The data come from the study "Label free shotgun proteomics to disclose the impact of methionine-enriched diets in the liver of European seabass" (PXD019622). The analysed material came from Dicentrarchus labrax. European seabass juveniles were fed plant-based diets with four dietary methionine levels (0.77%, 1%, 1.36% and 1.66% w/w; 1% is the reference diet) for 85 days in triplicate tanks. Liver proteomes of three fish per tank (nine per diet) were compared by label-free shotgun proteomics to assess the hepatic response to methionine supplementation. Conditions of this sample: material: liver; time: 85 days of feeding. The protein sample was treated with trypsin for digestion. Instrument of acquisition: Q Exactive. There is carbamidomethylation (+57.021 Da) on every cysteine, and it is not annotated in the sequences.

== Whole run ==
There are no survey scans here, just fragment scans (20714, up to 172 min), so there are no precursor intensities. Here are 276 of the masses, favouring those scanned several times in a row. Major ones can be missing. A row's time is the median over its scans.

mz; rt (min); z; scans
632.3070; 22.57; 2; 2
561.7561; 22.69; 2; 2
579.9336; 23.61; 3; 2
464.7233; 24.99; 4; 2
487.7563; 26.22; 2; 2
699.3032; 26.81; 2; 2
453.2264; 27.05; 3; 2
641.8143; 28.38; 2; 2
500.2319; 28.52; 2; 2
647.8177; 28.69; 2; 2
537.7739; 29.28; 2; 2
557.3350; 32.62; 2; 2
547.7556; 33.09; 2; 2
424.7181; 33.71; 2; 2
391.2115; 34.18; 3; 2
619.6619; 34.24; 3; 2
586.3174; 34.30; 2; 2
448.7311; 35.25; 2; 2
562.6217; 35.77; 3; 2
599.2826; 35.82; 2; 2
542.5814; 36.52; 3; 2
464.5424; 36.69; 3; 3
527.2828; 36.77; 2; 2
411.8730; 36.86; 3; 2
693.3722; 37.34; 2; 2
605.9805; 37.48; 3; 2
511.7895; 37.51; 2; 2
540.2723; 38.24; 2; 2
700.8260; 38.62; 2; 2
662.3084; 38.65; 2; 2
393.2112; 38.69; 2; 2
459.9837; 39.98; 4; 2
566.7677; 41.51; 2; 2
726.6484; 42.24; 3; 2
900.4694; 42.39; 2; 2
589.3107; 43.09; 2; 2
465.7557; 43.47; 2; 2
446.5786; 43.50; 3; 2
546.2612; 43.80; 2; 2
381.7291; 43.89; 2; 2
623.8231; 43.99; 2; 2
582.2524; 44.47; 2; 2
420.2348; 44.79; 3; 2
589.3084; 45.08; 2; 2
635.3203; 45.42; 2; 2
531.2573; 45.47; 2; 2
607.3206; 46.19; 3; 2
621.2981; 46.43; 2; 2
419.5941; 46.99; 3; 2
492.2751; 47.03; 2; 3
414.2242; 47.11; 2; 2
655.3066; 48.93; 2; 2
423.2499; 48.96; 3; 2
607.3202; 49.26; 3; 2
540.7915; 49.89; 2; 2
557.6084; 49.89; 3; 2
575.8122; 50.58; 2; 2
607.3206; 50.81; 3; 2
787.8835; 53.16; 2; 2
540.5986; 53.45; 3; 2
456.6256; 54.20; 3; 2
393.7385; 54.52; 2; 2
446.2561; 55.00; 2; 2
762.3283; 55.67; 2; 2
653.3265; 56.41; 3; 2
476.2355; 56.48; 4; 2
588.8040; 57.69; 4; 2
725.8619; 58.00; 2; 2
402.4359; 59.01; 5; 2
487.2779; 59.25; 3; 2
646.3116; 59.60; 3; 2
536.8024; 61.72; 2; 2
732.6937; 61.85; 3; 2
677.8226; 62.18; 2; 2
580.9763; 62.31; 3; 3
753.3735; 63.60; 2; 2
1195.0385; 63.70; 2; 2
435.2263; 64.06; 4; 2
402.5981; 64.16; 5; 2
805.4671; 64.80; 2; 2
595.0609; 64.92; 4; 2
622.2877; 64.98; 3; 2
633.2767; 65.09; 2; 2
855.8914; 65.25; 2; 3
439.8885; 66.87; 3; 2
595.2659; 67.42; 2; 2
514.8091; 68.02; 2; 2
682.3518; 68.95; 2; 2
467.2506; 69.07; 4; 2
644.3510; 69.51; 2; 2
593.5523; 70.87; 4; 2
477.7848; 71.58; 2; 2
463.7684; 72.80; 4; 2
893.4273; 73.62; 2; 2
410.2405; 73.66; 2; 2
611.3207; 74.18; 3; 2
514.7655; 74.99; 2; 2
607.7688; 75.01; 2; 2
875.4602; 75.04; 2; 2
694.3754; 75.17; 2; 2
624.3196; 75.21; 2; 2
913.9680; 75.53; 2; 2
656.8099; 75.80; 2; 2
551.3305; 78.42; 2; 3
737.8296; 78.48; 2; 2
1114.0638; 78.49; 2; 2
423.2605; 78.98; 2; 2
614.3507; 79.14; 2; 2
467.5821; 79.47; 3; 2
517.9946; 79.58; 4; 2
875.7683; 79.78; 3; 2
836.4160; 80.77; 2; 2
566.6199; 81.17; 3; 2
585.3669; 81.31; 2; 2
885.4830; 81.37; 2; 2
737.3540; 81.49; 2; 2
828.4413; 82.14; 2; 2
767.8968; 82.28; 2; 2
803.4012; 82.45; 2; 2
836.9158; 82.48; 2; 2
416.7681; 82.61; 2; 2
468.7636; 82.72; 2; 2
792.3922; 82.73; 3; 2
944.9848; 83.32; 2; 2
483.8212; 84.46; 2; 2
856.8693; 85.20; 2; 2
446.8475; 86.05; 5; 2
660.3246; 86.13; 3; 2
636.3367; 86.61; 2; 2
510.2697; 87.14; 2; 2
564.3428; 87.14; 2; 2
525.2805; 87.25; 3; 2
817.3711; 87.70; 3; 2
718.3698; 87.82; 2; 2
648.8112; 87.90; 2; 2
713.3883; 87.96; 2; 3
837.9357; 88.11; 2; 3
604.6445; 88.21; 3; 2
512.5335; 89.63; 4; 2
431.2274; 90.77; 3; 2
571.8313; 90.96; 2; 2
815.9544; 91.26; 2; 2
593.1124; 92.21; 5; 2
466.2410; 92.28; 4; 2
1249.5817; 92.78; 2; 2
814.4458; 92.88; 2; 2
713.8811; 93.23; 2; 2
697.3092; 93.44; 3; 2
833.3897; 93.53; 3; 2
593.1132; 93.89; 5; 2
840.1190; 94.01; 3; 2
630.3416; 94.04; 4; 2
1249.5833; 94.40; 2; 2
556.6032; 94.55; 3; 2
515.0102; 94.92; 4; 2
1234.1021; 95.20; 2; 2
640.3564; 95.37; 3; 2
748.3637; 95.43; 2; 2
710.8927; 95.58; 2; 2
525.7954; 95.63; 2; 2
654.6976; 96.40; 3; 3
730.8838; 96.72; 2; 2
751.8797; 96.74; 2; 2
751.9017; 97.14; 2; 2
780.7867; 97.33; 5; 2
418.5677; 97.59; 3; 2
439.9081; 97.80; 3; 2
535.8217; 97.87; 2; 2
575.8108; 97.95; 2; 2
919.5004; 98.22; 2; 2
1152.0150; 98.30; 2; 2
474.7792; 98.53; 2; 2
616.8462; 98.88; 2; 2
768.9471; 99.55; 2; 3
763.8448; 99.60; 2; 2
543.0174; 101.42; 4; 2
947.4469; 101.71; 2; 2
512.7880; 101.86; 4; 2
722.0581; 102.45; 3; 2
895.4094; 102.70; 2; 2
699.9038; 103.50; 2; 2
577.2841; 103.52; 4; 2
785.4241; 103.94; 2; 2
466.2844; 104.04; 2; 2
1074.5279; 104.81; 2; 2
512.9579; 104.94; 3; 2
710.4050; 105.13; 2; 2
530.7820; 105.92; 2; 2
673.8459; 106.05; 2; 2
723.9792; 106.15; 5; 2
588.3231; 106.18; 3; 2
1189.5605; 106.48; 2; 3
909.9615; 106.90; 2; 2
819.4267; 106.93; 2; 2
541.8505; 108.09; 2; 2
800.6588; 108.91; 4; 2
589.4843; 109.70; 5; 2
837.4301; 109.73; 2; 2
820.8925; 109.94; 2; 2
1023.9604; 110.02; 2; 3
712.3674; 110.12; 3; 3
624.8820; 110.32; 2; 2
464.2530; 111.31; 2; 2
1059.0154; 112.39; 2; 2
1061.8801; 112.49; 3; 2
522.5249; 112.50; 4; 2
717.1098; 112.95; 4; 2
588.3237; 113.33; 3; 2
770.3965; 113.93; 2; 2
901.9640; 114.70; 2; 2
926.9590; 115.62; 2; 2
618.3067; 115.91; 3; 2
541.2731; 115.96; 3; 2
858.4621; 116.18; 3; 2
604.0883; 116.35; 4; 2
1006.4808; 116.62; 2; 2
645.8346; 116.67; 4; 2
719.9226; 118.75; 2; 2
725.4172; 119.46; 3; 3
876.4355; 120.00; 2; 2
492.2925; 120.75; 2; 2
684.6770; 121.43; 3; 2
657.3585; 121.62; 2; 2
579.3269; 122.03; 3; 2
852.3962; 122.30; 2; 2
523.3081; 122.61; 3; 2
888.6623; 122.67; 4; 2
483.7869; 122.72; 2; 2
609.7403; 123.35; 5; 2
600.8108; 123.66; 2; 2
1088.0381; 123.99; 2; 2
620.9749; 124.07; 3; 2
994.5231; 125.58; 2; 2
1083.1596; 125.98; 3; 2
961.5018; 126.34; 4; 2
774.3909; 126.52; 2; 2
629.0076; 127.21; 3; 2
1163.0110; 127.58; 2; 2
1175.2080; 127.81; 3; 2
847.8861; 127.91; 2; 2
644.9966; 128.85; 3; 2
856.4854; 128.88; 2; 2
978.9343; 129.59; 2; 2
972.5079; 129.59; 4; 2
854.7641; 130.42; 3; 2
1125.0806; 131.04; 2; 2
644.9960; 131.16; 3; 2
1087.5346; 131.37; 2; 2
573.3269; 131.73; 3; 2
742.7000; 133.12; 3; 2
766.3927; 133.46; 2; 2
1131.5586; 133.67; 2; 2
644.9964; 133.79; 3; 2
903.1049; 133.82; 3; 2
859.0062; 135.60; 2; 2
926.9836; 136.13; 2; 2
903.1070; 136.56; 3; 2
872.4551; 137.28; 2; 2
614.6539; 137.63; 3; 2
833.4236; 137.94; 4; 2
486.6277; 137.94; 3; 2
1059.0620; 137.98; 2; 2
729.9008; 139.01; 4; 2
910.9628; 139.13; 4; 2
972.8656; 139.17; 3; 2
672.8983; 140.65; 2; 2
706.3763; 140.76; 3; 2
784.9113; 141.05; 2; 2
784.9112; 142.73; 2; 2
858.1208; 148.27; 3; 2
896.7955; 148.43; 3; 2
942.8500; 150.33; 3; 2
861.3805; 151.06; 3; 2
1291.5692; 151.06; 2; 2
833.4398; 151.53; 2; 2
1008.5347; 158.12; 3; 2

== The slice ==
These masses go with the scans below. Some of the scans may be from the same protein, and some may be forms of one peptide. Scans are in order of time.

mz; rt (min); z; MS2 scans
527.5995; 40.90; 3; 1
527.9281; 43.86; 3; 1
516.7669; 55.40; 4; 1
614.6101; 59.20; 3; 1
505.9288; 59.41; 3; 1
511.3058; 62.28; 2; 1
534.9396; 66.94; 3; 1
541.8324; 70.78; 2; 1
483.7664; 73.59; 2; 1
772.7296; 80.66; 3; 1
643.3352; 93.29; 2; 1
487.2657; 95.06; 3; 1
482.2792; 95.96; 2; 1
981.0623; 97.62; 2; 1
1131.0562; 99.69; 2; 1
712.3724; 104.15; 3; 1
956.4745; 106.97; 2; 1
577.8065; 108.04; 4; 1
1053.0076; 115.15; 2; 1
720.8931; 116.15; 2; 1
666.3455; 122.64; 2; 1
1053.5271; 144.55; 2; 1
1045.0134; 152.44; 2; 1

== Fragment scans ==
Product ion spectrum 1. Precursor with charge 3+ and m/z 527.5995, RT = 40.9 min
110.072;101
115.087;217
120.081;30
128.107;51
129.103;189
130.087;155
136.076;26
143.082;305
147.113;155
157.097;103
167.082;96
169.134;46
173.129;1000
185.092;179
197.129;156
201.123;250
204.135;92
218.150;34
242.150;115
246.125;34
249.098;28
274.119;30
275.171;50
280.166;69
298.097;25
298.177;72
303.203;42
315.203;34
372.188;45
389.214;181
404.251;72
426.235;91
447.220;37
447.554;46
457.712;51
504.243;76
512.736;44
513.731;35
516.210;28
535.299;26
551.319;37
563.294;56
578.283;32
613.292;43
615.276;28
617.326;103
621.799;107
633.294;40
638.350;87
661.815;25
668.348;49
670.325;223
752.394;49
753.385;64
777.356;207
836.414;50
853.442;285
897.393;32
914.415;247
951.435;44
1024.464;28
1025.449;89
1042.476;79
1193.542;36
Assigned peaks:
143.082: b2
201.123: y2-NH3
914.415: y8
670.325: y12 2+
115.087: a2
777.356: y7
129.103: y1-H2O
389.214: y4
185.092: int(PS)
197.129: int(VP)
130.087: y1-NH3
147.113: y1
242.150: b3
621.799: y11 2+
157.097: int(PS-CO)
617.326: y6
110.072: H immonium
167.082: int(PS-H2O)
426.235: b5
1025.449: y9-NH3
1042.476: y9
504.243: y5
298.177: int(PSI)
280.166: int(PSI-H2O)
563.294: int(PSIQH)
457.712: y8 2+
275.171: y3
169.134: int(VP-CO)
447.554: y12 3+ isotope
372.188: y4-NH3
512.736: y9-H2O 2+
613.292: y11-NH3 2+
447.220: y12 3+
218.150: y2
578.283: y10 2+
897.393: y8-NH3
1024.464: y9-H2O
298.097: int(HC)
661.815: y12-NH3 2+
Putative peptide: AAVPSIQHCLDNGAK
Est. probability: 99%
Protein: Phosphoglycerate kinase (pgk1, A0A8C4IFY6)

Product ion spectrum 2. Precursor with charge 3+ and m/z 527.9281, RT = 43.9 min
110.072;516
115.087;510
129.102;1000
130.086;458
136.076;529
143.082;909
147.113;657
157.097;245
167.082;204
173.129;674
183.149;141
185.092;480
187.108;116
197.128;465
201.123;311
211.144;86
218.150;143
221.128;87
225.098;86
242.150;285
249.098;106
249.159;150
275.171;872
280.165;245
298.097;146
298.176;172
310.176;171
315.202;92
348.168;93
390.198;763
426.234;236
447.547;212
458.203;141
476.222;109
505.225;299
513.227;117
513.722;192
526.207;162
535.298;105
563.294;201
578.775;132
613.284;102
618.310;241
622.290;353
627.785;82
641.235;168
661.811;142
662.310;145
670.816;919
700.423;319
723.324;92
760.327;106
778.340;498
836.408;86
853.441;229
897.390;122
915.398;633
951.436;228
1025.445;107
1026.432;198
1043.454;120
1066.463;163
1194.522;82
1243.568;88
Against scan 1, this peptide measures about 0.99 Da heavier. Shared peaks include that scan's b2, b3, b5, y1, y2 and y3. Shifted by that mass: that scan's y4 to 390.198, y5 to 505.225, y6 to 618.310, y7 to 778.340, y8 to 915.398.
Assigned peaks:
129.102: y1-H2O
670.816: y12 2+
143.082: b2
275.171: y3
390.198: y4
147.113: y1
915.398: y8
110.072: H immonium
115.087: a2
778.340: y7
185.092: int(PS)
197.128: int(VP)
130.086: y1-NH3
622.290: y11 2+
201.123: y2-NH3
505.225: y5
242.150: b3
280.165: int(PSI-H2O)
157.097: int(PS-CO)
618.310: y6
426.234: b5
447.547: y12 3+
167.082: int(PS-H2O)
563.294: int(PSIQH)
1026.432: y9-NH3
513.722: y9-NH3 2+
298.176: int(PSI)
526.207: int(HCLD)
298.097: int(HC)
662.310: y12-H2O 2+ isotope
218.150: y2
661.811: y12-H2O 2+
458.203: y8 2+
578.775: y10 2+
897.390: y8-H2O
1043.454: y9
513.227: y9-H2O 2+
1025.445: y9-H2O
760.327: y7-H2O
613.284: y11-H2O 2+
723.324: int(PSIQHC)
1243.568: y11
Putative peptide: AAVPSIQHCLDN(deam)GAK
Est. probability: 99%
Protein: Phosphoglycerate kinase (pgk1, A0A8C4IFY6)

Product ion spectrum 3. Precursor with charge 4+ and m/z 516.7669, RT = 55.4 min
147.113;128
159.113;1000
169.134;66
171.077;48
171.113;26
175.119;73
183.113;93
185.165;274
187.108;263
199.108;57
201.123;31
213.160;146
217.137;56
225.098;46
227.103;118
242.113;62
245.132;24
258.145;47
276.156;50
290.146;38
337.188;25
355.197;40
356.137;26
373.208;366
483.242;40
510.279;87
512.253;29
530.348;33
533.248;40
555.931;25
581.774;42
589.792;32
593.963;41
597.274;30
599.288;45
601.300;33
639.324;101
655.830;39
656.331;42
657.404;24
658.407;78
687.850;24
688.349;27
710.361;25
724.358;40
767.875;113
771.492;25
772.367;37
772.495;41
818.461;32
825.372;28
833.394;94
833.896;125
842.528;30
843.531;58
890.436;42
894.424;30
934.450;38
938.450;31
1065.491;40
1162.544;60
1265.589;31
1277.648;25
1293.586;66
Assigned peaks:
159.113: a2
373.208: y3
185.165: int(VL-CO)
187.108: b2
213.160: int(VL)
147.113: y1
833.896: y15 2+ isotope
227.103: int(PE)
767.875: y14 2+
833.394: y15 2+
199.108: int(PE-CO)
217.137: int(LM-CO)
276.156: y2
258.145: y2-H2O
225.098: int(SH)
599.288: y11 2+
656.331: y12 2+ isotope
355.197: y3-H2O
724.358: y13 2+
483.242: y13 3+
655.830: y12 2+
772.367: y7
601.300: y5
512.253: y14 3+
356.137: int(MSH)
171.113: int(LG)
555.931: y15 3+
245.132: int(LM)
Putative peptide: SVVLMSHLGRPDGNPMPEK
Est. probability: 99%
Protein: Phosphoglycerate kinase (pgk1, A0A8C4IFY6)

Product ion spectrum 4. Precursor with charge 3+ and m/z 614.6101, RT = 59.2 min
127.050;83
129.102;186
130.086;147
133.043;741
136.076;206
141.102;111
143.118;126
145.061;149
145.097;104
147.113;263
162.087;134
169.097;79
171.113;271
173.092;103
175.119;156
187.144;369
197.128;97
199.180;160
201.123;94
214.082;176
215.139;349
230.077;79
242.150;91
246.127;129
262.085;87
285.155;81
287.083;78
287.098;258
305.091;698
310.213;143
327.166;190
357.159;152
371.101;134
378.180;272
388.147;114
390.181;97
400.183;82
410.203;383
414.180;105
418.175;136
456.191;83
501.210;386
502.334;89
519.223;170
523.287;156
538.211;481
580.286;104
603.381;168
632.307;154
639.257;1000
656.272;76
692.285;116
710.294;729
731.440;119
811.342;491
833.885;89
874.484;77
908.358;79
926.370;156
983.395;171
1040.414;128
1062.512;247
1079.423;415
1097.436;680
Assigned peaks:
639.257: y5
133.043: C(cam) immonium
710.294: y6
305.091: b3
1097.436: y11
811.342: y7
538.211: y4
1079.423: y11-H2O
501.210: b5-H2O
187.144: int(IT-CO)
215.139: int(IT)
378.180: y3
171.113: int(IG)
147.113: y1
287.098: int(GGGD)
129.102: y1-H2O
983.395: y9
519.223: b5
926.370: y8
632.307: b6
145.061: b2
130.086: y1-NH3
418.175: b4
1040.414: y10
143.118: int(IG-CO)
692.285: y6-H2O
145.097: int(TA-CO)
173.092: int(TA)
197.128: int(IT-H2O)
390.181: a4
201.123: y2-NH3
262.085: int(TC)
127.050: b2-H2O
285.155: int(IGGG)
230.077: int(GGD)
908.358: y8-H2O
287.083: b3-H2O
Putative peptide: SGCITIIGGGDTATCCAK
Est. probability: 99%
Protein: Phosphoglycerate kinase (pgk1, A0A8C4IFY6)

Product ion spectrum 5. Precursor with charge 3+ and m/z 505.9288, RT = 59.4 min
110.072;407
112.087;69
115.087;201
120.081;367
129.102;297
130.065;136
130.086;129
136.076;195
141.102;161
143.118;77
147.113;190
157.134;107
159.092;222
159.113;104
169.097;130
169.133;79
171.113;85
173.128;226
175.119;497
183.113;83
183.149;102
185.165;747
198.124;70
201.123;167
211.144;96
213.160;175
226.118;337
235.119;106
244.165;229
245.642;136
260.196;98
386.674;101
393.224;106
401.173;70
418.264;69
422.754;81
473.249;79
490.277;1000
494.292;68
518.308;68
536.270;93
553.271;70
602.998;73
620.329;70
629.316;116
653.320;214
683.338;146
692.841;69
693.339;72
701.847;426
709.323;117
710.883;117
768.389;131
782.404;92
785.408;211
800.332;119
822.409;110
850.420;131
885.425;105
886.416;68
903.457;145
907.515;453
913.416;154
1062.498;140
Assigned peaks:
490.277: y4
175.119: y1
701.847: y12 2+
120.081: F immonium
653.320: y11 2+
913.416: b8
1062.498: y9
245.642: y4 2+
850.420: y7
393.224: y3
885.425: a8
183.149: a2
211.144: b2
473.249: y4-NH3
693.339: y12-NH3 2+
553.271: b10-H2O 2+
692.841: y12-H2O 2+
112.087: R-NH3 immonium
Putative peptide: LPSRPDSCIPAFR
Est. probability: 99%
Protein: Myeloid-specific peroxidase (mpx, A0A8C4GX97)

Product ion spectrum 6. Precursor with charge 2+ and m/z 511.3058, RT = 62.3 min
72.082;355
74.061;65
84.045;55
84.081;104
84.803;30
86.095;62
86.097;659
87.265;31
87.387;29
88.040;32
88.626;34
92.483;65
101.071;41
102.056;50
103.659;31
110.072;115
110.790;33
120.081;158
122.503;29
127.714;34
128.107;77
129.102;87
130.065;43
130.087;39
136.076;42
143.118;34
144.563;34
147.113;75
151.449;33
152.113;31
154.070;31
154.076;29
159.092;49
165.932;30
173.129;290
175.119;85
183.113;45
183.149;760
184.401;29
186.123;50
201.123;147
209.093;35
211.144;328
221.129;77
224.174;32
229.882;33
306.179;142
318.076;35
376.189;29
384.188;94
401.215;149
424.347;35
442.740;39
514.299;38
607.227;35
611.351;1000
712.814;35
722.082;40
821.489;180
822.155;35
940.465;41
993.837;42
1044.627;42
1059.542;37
Assigned peaks:
611.351: y5
183.149: int(PI-CO)
86.097: L/I immonium
72.082: V immonium
211.144: int(PI)
173.129: a2
821.489: y7
401.215: y3
201.123: b2
306.179: y5 2+
384.188: y3-NH3
175.119: y1
74.061: T immonium
84.045: E-H2O immonium
102.056: E immonium
183.113: b2-H2O
514.299: y4
Putative peptide: VTPIPLPER
Est. probability: 99%
Protein: Haptoglobin (hp, A0A1Z1ED57)

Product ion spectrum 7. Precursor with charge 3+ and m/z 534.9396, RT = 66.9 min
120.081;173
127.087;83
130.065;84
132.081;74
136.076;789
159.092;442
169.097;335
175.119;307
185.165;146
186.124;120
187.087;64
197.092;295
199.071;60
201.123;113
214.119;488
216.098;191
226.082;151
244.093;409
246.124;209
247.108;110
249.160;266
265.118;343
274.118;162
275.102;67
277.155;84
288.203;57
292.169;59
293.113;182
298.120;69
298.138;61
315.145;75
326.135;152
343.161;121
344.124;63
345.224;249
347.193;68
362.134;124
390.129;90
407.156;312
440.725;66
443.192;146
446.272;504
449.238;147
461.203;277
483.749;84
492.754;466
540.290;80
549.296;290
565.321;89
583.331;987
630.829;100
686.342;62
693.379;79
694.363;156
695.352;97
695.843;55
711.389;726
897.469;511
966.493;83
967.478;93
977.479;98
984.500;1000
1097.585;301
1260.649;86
Assigned peaks:
984.500: y8
583.331: y5
136.076: Y immonium
711.389: y6
897.469: y7
446.272: y4
214.119: b2
492.754: y8 2+
159.092: W immonium
244.093: int(NE)
265.118: int(EY-CO)
407.156: int(NEY)
175.119: y1
1097.585: y9
197.092: b2-NH3
549.296: y9 2+
249.160: int(YL-CO)
345.224: y3
246.124: int(SW-CO)
216.098: int(NE-CO)
293.113: int(EY)
274.118: int(SW)
694.363: y6-NH3
326.135: b3-NH3
226.082: int(NE-H2O)
449.238: y7 2+
343.161: b3
186.124: a2
201.123: int(LS)
630.829: y10 2+
695.352: y11 2+
967.478: y8-NH3
565.321: y5-H2O
1260.649: y10
277.155: int(YL)
483.749: y8-H2O 2+
966.493: y8-H2O
540.290: y9-H2O 2+
693.379: y6-H2O
315.145: int(WQ)
347.193: y6-H2O 2+
275.102: int(EY-H2O)
440.725: y7-NH3 2+
686.342: y11-H2O 2+
292.169: y5 2+
288.203: y2
Putative peptide: VNEYLSWQHTGLR
Est. probability: 99%
Protein: glutathione transferase (gstt1b, A0A8P4KIW5)

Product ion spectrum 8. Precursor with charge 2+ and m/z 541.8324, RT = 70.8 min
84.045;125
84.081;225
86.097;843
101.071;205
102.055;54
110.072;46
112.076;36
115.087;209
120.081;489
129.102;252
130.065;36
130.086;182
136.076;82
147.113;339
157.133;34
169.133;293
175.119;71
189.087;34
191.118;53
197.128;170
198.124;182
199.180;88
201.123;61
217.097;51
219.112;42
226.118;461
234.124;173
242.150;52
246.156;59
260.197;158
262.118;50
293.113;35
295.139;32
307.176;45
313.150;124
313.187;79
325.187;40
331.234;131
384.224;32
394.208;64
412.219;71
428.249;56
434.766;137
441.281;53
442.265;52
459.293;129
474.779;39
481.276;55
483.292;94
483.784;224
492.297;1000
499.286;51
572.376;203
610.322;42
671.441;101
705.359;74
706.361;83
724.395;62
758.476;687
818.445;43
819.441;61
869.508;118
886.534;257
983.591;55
Assigned peaks:
492.297: y9 2+
86.097: L/I immonium
758.476: y7
226.118: int(PQ)
147.113: y1
169.133: a2
886.534: y8
129.102: y1-H2O
84.081: K-NH3 immonium
483.784: y9-NH3 2+
101.071: Q immonium
572.376: y5
198.124: int(PQ-CO)
130.086: y1-NH3
197.128: b2
260.197: y2
434.766: y8-H2O 2+
331.234: y3
459.293: y4
84.045: Q-NH3 immonium
313.150: int(PQS)
869.508: y8-NH3
671.441: y6
483.292: y9-H2O 2+
313.187: int(LQA)
412.219: b4
394.208: b4-H2O
428.249: int(QSVL)
983.591: y9
441.281: y4-H2O
242.150: int(LQ)
442.265: y4-NH3
307.176: b3-H2O
325.187: b3
384.224: a4
295.139: int(PQS-H2O)
Putative peptide: VPQSVLQALK
Est. probability: 99%
Protein: 3'(2'),5'-bisphosphate nucleotidase 1 (bpnt1, A0A8C4IBN7)

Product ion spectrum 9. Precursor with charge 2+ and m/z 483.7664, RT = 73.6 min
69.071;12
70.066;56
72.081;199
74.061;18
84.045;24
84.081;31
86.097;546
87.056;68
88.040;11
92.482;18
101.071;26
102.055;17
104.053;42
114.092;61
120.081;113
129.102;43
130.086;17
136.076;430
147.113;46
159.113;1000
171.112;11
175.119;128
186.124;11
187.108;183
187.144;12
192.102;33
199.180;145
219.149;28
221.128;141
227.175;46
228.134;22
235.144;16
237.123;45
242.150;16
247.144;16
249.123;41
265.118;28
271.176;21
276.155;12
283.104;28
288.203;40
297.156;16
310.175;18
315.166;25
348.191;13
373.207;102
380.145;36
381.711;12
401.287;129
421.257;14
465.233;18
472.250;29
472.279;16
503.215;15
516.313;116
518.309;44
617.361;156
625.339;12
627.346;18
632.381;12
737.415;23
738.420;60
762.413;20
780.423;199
Assigned peaks:
159.113: a2
86.097: L/I immonium
136.076: Y immonium
72.081: V immonium
780.423: y6
187.108: b2
617.361: y5
199.180: int(LI-CO)
401.287: y3
175.119: y1
516.313: y4
227.175: int(LI)
237.123: int(YT-CO)
288.203: y2
380.145: int(YTD)
265.118: int(YT)
271.176: y2-NH3
762.413: y6-H2O
74.061: T immonium
381.711: y6-H2O 2+
88.040: D immonium
Putative peptide: SVYTDLIR
Est. probability: 99%
Protein: Signal recognition particle subunit SRP72 (srp72, A0A8C4EPP8)

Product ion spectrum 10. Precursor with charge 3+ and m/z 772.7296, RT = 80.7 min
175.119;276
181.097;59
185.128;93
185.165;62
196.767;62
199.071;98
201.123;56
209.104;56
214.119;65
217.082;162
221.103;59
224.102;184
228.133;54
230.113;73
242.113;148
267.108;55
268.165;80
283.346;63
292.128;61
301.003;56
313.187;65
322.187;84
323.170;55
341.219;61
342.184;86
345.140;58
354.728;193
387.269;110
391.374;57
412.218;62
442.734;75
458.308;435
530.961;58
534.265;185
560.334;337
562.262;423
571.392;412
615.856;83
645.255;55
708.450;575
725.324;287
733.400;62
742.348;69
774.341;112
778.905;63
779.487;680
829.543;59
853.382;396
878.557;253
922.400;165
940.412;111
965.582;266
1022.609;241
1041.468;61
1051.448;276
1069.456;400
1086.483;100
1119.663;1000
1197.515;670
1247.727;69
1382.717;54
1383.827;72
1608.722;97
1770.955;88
Assigned peaks:
1119.663: y11
779.487: y7
1197.515: b10
708.450: y6
458.308: y4
562.262: b5
571.392: y5
1069.456: b9
853.382: b7
560.334: y11 2+
725.324: b6
175.119: y1
1051.448: b9-H2O
965.582: y9
878.557: y8
1022.609: y10
354.728: y6 2+
534.265: a5
224.102: int(PGS-H2O)
922.400: b8-H2O
217.082: int(SE)
242.113: int(PGS)
940.412: b8
387.269: y3
199.071: int(SE-H2O)
1608.722: b15
185.128: int(AI)
322.187: int(AHL)
615.856: y12-NH3 2+
268.165: a3
1247.727: y12
412.218: int(PGSVA)
1041.468: a9
292.128: int(YQ)
345.140: int(QSE)
209.104: int(AH)
267.108: int(EH)
Putative peptide: (pyro)-QAIEHYQSEQPGSVAHLALVR
Est. probability: 99%
Protein: Signal recognition particle subunit SRP72 (srp72, A0A8C4EPP8)

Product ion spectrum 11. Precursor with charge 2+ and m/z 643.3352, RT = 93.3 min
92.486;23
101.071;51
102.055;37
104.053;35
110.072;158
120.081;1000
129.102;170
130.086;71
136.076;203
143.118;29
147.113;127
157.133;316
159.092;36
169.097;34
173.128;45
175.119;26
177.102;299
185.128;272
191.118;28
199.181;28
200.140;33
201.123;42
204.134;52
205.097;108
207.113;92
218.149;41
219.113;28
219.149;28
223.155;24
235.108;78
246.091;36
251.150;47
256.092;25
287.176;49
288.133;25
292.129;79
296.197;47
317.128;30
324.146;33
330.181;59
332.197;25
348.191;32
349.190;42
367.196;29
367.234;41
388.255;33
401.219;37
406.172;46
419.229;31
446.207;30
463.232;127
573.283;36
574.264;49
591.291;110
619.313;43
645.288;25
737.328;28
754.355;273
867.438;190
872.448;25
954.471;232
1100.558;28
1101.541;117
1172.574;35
Assigned peaks:
120.081: F immonium
157.133: a2
754.355: y6
185.128: b2
954.471: y8
136.076: Y immonium
867.438: y7
129.102: y1-H2O
147.113: y1
463.232: y4
1101.541: y9
591.291: y5
207.113: int(FS-CO)
292.129: int(YQ)
235.108: int(FS)
130.086: y1-NH3
330.181: int(FSL-H2O)
101.071: Q immonium
574.264: y5-NH3
406.172: int(YQN)
201.123: y2-NH3
349.190: y3
218.149: y2
401.219: b4-H2O
246.091: int(NM)
104.053: M immonium
1172.574: y10
200.140: y2-H2O
348.191: int(FSL)
419.229: b4
446.207: y4-NH3
317.128: int(NMA)
219.113: int(AF)
191.118: int(AF-CO)
737.328: y6-NH3
332.197: b3
Putative peptide: LAFSLYQNMAK
Est. probability: 99%
Protein: Serpin H1 (serpinh1a, A0A8C4EBU5)

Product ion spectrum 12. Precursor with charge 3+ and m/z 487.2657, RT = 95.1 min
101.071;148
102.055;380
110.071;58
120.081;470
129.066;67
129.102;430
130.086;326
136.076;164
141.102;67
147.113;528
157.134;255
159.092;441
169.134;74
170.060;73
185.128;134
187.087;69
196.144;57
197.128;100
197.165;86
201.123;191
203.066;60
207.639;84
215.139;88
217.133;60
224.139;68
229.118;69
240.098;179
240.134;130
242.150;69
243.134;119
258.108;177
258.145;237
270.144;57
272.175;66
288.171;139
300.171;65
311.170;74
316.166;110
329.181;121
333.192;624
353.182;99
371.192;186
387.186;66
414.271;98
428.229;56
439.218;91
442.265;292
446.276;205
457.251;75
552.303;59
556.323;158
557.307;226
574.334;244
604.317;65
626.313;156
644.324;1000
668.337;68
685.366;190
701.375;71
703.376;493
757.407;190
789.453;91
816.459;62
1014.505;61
Assigned peaks:
644.324: b6
333.192: y2
147.113: y1
703.376: y5
159.092: W immonium
129.102: y1-H2O
102.055: E immonium
130.086: y1-NH3
442.265: b4
157.134: int(AI-CO)
574.334: y4
258.145: b2
557.307: y4-NH3
446.276: y3
201.123: int(IS)
757.407: b7
685.366: y5-H2O
371.192: int(LEQ)
240.098: int(EQ-H2O)
258.108: int(EQ)
556.323: y4-H2O
626.313: b6-H2O
101.071: Q immonium
185.128: int(AI)
240.134: b2-H2O
329.181: b3
243.134: int(LE)
316.166: y2-NH3
353.182: int(LEQ-H2O)
414.271: a4
215.139: int(LE-CO)
311.170: b3-H2O
229.118: int(DL)
242.150: int(QL)
387.186: int(AISD)
272.175: int(LW-CO)
300.171: int(LW)
816.459: y6
1014.505: b9
203.066: int(SD)
428.229: int(QLW)
Putative peptide: KEAISDLEQLWK
Est. probability: 99%
Protein: Signal recognition particle subunit SRP72 (srp72, A0A8C4EPP8)

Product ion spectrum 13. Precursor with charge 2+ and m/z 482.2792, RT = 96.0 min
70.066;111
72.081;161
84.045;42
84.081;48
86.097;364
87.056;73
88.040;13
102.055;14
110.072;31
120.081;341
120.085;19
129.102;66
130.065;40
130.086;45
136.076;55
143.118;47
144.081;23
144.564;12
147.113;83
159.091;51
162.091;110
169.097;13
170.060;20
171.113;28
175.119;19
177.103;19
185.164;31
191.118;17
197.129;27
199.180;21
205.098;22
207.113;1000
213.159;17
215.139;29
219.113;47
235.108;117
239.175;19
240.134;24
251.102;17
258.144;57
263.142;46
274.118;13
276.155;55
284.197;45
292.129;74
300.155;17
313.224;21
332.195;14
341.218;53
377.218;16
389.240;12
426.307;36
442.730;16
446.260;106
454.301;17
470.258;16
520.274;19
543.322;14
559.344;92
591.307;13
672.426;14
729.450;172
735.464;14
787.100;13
Assigned peaks:
207.113: a2
86.097: L/I immonium
120.081: F immonium
729.450: y7
235.108: b2
446.260: y4
559.344: y5
147.113: y1
292.129: b3
129.102: y1-H2O
258.144: y2-H2O
276.155: y2
341.218: int(GLLG)
84.081: K-NH3 immonium
143.118: int(GL-CO)
130.086: y1-NH3
284.197: int(GLL)
84.045: E-H2O immonium
171.113: int(GL)
205.098: int(FG)
177.103: int(FG-CO)
300.155: int(GLE)
672.426: y6
102.055: E immonium
274.118: b3-H2O
389.240: y3
Putative peptide: SFGLLGLEK
Est. probability: 99%
Protein: Pinin (pnn, A0A8C4IA58)

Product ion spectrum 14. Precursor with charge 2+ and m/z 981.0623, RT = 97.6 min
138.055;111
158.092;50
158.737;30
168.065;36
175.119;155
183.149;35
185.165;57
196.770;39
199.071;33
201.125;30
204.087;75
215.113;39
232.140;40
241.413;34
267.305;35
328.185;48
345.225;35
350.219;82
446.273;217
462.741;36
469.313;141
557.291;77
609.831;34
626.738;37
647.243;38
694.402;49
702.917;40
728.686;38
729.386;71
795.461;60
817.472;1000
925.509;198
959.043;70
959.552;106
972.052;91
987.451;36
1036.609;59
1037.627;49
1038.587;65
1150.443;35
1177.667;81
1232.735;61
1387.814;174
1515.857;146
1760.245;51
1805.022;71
Assigned peaks:
817.472: y16 2+
446.273: y4
925.509: y9
1387.814: y13-NH3
175.119: y1
1515.857: b15
972.052: parent-H2O 2+
1177.667: y11-NH3
557.291: b6
729.386: y7
1038.587: y10
1232.735: b12
1036.609: b10
185.165: a2
158.092: y1-NH3
694.402: y13-NH3 2+
328.185: b3
702.917: y13 2+
232.140: y2
215.113: y2-NH3
345.225: y3
Putative peptide: VLDTGAPIRIPVGPETLGR
Est. probability: 99%
Protein: ATP synthase subunit beta (LOC127378844, A0A8C4HFH1)

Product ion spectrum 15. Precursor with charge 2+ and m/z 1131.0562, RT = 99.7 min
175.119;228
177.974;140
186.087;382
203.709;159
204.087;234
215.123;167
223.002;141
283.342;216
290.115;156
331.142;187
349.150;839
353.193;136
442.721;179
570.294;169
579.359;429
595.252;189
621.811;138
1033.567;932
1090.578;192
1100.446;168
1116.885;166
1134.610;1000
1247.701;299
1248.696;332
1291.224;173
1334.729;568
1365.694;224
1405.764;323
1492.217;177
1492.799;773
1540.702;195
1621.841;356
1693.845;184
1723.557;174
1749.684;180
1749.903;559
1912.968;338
Assigned peaks:
1134.610: y9
1033.567: y8
349.150: b3
1492.799: y13
1334.729: y11
1749.903: y16
579.359: y4
186.087: b2
1621.841: y14
1912.968: y17
1248.696: y10 isotope
1405.764: y12
1247.701: y10
175.119: y1
331.142: b3-H2O
Putative peptide: NAYYGAESASITPLEDLYKR
Est. probability: 99%
Protein: Rab GDP dissociation inhibitor (A0A8C4NUK5)

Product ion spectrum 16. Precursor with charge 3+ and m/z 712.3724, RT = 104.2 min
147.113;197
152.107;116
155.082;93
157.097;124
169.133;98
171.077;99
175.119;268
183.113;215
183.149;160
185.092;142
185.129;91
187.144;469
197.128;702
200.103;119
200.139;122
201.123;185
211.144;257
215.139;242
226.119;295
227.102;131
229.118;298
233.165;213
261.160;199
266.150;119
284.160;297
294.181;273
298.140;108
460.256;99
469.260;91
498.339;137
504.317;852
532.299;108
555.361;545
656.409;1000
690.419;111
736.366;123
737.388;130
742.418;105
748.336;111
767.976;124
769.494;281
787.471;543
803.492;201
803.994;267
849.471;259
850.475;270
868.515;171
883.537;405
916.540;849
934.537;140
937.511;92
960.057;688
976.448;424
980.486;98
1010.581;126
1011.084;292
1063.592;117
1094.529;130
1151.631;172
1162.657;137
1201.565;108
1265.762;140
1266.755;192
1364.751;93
Assigned peaks:
504.317: y4
787.471: y7
976.448: b8
229.118: b2
284.160: int(PSV)
294.181: y2
147.113: y1
201.123: a2
934.537: y8
266.150: int(PSV-H2O)
690.419: y6
1201.565: b10
Putative peptide: LDANYRENPQFPSVPLFK
Est. probability: 90%
Protein: Myeloid-specific peroxidase (mpx, A0A8C4GX97)

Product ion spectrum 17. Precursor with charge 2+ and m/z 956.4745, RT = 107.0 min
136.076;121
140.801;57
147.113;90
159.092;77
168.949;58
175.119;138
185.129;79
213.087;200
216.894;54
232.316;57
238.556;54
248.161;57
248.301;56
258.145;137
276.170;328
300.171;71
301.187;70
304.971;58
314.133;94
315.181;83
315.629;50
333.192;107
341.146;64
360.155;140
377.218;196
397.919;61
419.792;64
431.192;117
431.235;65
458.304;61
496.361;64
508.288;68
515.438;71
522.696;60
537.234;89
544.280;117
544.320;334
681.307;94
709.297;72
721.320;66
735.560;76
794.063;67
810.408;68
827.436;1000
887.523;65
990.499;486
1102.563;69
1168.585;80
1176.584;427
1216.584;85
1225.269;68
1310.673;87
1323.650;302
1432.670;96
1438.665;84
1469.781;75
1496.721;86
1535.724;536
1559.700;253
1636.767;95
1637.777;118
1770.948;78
Assigned peaks:
827.436: y7
1535.724: y12
990.499: y8
1176.584: y9
544.320: y4
276.170: b2
1323.650: y10
213.087: int(PD)
377.218: b3
360.155: int(PDF)
175.119: y1
136.076: Y immonium
1637.777: y13 isotope
1636.767: y13
314.133: int(TPD)
1438.665: y11
159.092: W immonium
709.297: int(PDFWY)
810.408: y7-NH3
431.235: y3
Putative peptide: FKTPDFWYPADLQQR
Est. probability: 99%
Protein: glutathione transferase (gstt1b, A0A8P4KIW5)

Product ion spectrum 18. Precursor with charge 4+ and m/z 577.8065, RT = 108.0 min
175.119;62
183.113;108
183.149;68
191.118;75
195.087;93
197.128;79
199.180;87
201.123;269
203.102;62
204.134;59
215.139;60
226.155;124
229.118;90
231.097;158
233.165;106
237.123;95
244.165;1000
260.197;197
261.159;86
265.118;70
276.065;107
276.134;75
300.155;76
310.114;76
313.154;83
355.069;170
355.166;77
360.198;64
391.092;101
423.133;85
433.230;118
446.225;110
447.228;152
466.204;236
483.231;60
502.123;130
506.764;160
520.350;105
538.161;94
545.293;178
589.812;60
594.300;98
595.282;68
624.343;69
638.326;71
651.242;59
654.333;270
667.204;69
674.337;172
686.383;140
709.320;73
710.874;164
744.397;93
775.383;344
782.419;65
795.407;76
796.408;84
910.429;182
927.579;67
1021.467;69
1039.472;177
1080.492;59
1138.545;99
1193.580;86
Assigned peaks:
244.165: y2
775.383: y7
654.333: b12 2+
545.293: y5
674.337: y6
710.874: b13 2+
226.155: y2-H2O
446.225: y4
589.812: b11 2+
Putative peptide: VKDEQLHSGLAELLTEVSDPK
Est. probability: 90%
Protein: Serpin H1 (serpinh1a, A0A8C4EBU5)

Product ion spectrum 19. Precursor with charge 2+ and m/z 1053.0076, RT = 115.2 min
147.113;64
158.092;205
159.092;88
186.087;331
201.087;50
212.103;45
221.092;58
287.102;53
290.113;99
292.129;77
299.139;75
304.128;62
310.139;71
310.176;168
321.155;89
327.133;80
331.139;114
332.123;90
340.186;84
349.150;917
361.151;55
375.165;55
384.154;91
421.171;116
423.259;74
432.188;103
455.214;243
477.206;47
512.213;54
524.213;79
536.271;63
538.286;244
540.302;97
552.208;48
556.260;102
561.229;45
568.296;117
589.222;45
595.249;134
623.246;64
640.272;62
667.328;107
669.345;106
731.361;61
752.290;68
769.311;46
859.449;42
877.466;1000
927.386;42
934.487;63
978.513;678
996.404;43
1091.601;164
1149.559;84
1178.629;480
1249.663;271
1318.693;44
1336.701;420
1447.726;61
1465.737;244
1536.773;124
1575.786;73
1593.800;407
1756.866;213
Compared with scan 15, this peptide measures about 156.10 Da lighter. Shared peaks include scan 15's b2 and b3. Shifted by that mass: scan 15's y4 to 423.259 (y3 here), y8 to 877.466 (y7 here), y9 to 978.513 (y8 here), y10 to 1091.601 (y9 here), y11 to 1178.629 (y10 here).
Assigned peaks:
877.466: y7
349.150: b3
978.513: y8
1178.629: y10
1336.701: y12
1593.800: y15
186.087: b2
1249.663: y11
1465.737: y13
538.286: y4
455.214: int(PLED)
1756.866: y16
158.092: a2
310.176: y2
1091.601: y9
1536.773: y14
568.296: int(PLEDL)
421.171: int(YGAE)
331.139: b3-H2O
667.328: y5
384.154: int(YYG)
332.123: b3-NH3
321.155: a3
340.186: int(PLE)
327.133: int(YY)
292.129: int(YGA)
299.139: int(YY-CO)
423.259: y3
1575.786: y15-H2O
752.290: b7-NH3
623.246: b6-NH3
147.113: y1
640.272: b6
1447.726: y13-H2O
731.361: int(PLEDLY)
221.092: int(YG)
512.213: b4
201.087: int(AE)
552.208: b5-NH3
769.311: b7
1318.693: y12-H2O
996.404: b10-H2O
927.386: b9
859.449: y7-H2O
Putative peptide: NAYYGAESASITPLEDLYK
Est. probability: 99%
Protein: Rab GDP dissociation inhibitor (A0A8C4NUK5)

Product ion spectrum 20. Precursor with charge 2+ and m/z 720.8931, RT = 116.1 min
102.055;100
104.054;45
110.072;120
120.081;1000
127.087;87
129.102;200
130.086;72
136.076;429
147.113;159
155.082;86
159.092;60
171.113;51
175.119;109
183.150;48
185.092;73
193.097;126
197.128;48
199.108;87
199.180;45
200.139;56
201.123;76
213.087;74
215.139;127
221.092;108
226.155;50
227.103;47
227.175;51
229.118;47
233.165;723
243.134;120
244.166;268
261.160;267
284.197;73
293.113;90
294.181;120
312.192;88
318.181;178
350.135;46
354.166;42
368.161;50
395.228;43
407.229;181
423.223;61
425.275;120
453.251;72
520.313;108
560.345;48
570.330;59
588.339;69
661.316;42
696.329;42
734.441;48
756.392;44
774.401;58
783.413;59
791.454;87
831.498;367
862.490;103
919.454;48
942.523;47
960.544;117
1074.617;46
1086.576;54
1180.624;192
Assigned peaks:
120.081: F immonium
233.165: a2
136.076: Y immonium
831.498: y7
244.166: y2
261.160: b2
129.102: y1-H2O
1180.624: y10
407.229: y3
318.181: b3
147.113: y1
215.139: int(TI)
193.097: int(GY-CO)
294.181: int(PTI-H2O)
425.275: int(PTIL)
960.544: y8
221.092: int(GY)
520.313: y4
102.055: E immonium
293.113: int(YE)
312.192: int(PTI)
199.108: int(PT)
130.086: y1-NH3
588.339: int(PTILY)
171.113: int(PT-CO)
227.175: int(IL)
368.161: int(FGY)
226.155: y2-H2O
197.128: int(TI-H2O)
734.441: y6
227.103: int(EP)
942.523: y8-H2O
350.135: int(GYE)
199.180: int(IL-CO)
Putative peptide: LFGYEPTILYPK
Est. probability: 99%
Protein: NAD(P)H-hydrate epimerase (APOA1BP, A0A8C4ER03)

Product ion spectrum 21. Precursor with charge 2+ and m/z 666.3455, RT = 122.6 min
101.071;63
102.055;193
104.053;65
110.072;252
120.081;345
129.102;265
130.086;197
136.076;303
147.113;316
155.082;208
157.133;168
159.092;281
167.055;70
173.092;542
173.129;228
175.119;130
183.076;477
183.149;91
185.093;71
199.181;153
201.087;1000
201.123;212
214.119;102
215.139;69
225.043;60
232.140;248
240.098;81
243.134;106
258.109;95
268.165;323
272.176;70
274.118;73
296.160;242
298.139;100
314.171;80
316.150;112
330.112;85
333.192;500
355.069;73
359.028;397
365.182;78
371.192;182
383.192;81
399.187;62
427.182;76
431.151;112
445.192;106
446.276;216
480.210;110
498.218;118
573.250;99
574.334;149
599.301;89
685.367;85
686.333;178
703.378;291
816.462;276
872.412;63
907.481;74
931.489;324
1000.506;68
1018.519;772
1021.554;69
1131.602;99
Relative to scan 12, this peptide measures about 128.10 Da lighter. Recurring here: that scan's y1, y2, y3, y4, y5 and y6. Moved by the same mass: that scan's b3 to 201.087 (b2 here), b4 to 314.171 (b3 here).
Assigned peaks:
201.087: b2
1018.519: y8
173.092: a2
333.192: y2
183.076: b2-H2O
931.489: y7
147.113: y1
703.378: y5
159.092: W immonium
816.462: y6
129.102: y1-H2O
296.160: b3-H2O
173.129: int(IS-CO)
446.276: y3
201.123: int(IS)
130.086: y1-NH3
102.055: a1
371.192: int(LEQ)
574.334: y4
498.218: b5-H2O
316.150: int(ISD)
243.134: int(LE)
445.192: int(SDLE)
298.139: int(ISD-H2O)
1131.602: y9
258.109: int(EQ)
685.367: y5-H2O
240.098: int(EQ-H2O)
383.192: b4-H2O
314.171: b3
215.139: int(LE-CO)
1000.506: y8-H2O
101.071: Q immonium
Putative peptide: EAISDLEQLWK
Est. probability: 99%
Protein: Signal recognition particle subunit SRP72 (srp72, A0A8C4EPP8)

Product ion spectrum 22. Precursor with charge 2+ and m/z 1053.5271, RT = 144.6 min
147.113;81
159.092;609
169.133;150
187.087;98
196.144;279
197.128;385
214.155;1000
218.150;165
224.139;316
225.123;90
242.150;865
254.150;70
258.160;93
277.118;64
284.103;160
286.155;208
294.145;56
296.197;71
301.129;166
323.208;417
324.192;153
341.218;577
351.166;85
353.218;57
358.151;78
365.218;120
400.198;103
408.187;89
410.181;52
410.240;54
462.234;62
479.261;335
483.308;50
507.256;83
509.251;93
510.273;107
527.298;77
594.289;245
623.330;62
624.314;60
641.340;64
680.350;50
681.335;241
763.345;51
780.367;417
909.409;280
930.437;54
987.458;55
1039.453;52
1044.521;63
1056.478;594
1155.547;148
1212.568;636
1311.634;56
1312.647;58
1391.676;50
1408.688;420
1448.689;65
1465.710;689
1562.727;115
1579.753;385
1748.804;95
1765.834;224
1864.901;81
Assigned peaks:
214.155: a2
242.150: b2
1465.710: y13
1212.568: y10
159.092: W immonium
1056.478: y8
341.218: b3
1408.688: y12
323.208: b3-H2O
780.367: y6
1579.753: y14
197.128: int(PV)
479.261: y4
224.139: b2-H2O
909.409: y7
594.289: y5
681.335: b6-NH3
1765.834: y15
286.155: int(VW)
301.129: int(WN)
218.150: y2
324.192: b3-NH3
169.133: int(PV-CO)
1155.547: y9
365.218: y3
1562.727: y14-NH3
510.273: b4-NH3
400.198: int(VWN)
1748.804: y15-NH3
258.160: int(VW-CO)
225.123: b2-NH3
147.113: y1
1864.901: y16
358.151: int(WNG)
527.298: b4
254.150: int(GPV)
1448.689: y13-NH3
641.340: b5
277.118: int(FE)
1044.521: parent-H2O 2+
462.234: y4-NH3
623.330: b5-H2O
624.314: b5-NH3
1312.647: y11 isotope
353.218: int(PVGV)
1311.634: y11
1039.453: y8-NH3
763.345: y6-NH3
680.350: b6-H2O
Putative peptide: QIVWNGPVGVFEWDNFAK
Est. probability: 99%
Protein: Phosphoglycerate kinase (pgk1, A0A8C4IFY6)

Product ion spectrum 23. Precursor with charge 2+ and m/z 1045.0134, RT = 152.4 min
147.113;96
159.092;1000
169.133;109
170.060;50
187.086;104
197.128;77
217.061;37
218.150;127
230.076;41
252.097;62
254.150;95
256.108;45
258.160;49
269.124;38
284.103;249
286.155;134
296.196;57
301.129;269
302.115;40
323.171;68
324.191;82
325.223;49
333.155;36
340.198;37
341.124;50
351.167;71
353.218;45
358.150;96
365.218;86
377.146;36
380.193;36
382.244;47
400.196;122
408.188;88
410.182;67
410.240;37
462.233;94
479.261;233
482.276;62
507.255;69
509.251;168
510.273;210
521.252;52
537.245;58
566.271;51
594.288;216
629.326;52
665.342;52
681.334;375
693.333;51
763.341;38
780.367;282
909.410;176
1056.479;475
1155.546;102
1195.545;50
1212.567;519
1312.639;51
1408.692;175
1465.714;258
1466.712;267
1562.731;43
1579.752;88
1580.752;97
Against scan 22, this peptide measures about 17.03 Da lighter. Recurring here: that scan's y6, y7, y8, y9, y10, y12, y13 and y14. Shifted by that mass: that scan's b3 to 324.191, b4 to 510.273.
Assigned peaks:
159.092: W immonium
1212.567: y10
1056.479: y8
681.334: b6
780.367: y6
301.129: int(WN)
1466.712: y13 isotope
1465.714: y13
479.261: y4
594.288: y5
510.273: b4
909.410: y7
1408.692: y12
286.155: int(VW)
218.150: y2
400.196: int(VWN)
1155.546: y9
1580.752: y14 isotope
147.113: y1
358.150: int(WNG)
254.150: int(GPV)
462.233: y4-NH3
1579.752: y14
365.218: y3
324.191: b3
197.128: a2
482.276: a4
296.196: a3
629.326: int(PVGVFE)
1195.545: y10-NH3
258.160: int(VW-CO)
353.218: int(PVGV)
1562.731: y14-NH3
230.076: int(DN)
302.115: int(WD)
763.341: y6-NH3
269.124: int(NGP)
333.155: int(NFA)
377.146: int(DNF)
Putative peptide: (pyro)-QIVWNGPVGVFEWDNFAK
Est. probability: 99%
Protein: Phosphoglycerate kinase (pgk1, A0A8C4IFY6)

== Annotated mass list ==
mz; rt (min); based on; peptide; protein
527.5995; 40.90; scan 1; AAVPSIQHCLDNGAK; pgk1
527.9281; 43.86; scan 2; AAVPSIQHCLDN(deam)GAK; pgk1
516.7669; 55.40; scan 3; SVVLMSHLGRPDGNPMPEK; pgk1
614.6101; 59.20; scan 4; SGCITIIGGGDTATCCAK; pgk1
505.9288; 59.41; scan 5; LPSRPDSCIPAFR; mpx
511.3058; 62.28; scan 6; VTPIPLPER; Haptoglobin (A0A1Z1ED57)
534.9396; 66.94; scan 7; VNEYLSWQHTGLR; gstt1b
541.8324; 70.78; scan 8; VPQSVLQALK; bpnt1
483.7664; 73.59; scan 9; SVYTDLIR; srp72
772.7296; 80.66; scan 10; (pyro)-QAIEHYQSEQPGSVAHLALVR; srp72
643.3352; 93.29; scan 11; LAFSLYQNMAK; serpinh1a
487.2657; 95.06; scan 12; KEAISDLEQLWK; srp72
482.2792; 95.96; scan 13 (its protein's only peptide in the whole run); SFGLLGLEK; pnn (rests on one peptide)
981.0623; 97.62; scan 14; VLDTGAPIRIPVGPETLGR; ATP synthase subunit beta (A0A8C4HFH1)
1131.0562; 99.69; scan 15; NAYYGAESASITPLEDLYKR; Rab GDP dissociation inhibitor (A0A8C4NUK5)
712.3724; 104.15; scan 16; LDANYRENPQFPSVPLFK; mpx
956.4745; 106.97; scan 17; FKTPDFWYPADLQQR; gstt1b
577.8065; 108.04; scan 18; VKDEQLHSGLAELLTEVSDPK; serpinh1a
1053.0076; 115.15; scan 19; NAYYGAESASITPLEDLYK; Rab GDP dissociation inhibitor (A0A8C4NUK5)
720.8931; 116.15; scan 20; LFGYEPTILYPK; APOA1BP
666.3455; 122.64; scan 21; EAISDLEQLWK; srp72
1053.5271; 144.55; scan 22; QIVWNGPVGVFEWDNFAK; pgk1
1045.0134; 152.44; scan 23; (pyro)-QIVWNGPVGVFEWDNFAK; pgk1

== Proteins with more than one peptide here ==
- Scans 1, 2, 3, 4, 22 and 23: 4 peptides of Phosphoglycerate kinase (pgk1, A0A8C4IFY6). These scans cover residues 42-75, 334-351 and 366-383 of its 418 residues.
- Scans 5 and 16: 2 peptides of Myeloid-specific peroxidase (mpx, A0A8C4GX97). These scans cover residues 273-285 and 498-515 of its 900 residues.
- Scans 7 and 17: 2 peptides of glutathione transferase (gstt1b, A0A8P4KIW5). These scans cover residues 78-92 and 95-107 of its 241 residues.
- Scans 9, 10, 12 and 21: 4 peptides of Signal recognition particle subunit SRP72 (srp72, A0A8C4EPP8). These scans cover residues 131-138, 432-452 and 465-476 of its 673 residues.
- Scans 11 and 18: 2 peptides of Serpin H1 (serpinh1a, A0A8C4EBU5). These scans cover residues 42-52 and 94-114 of its 410 residues.
- Scans 15 and 19: 2 peptides of Rab GDP dissociation inhibitor (A0A8C4NUK5). These scans cover residues 34-53 of its 446 residues.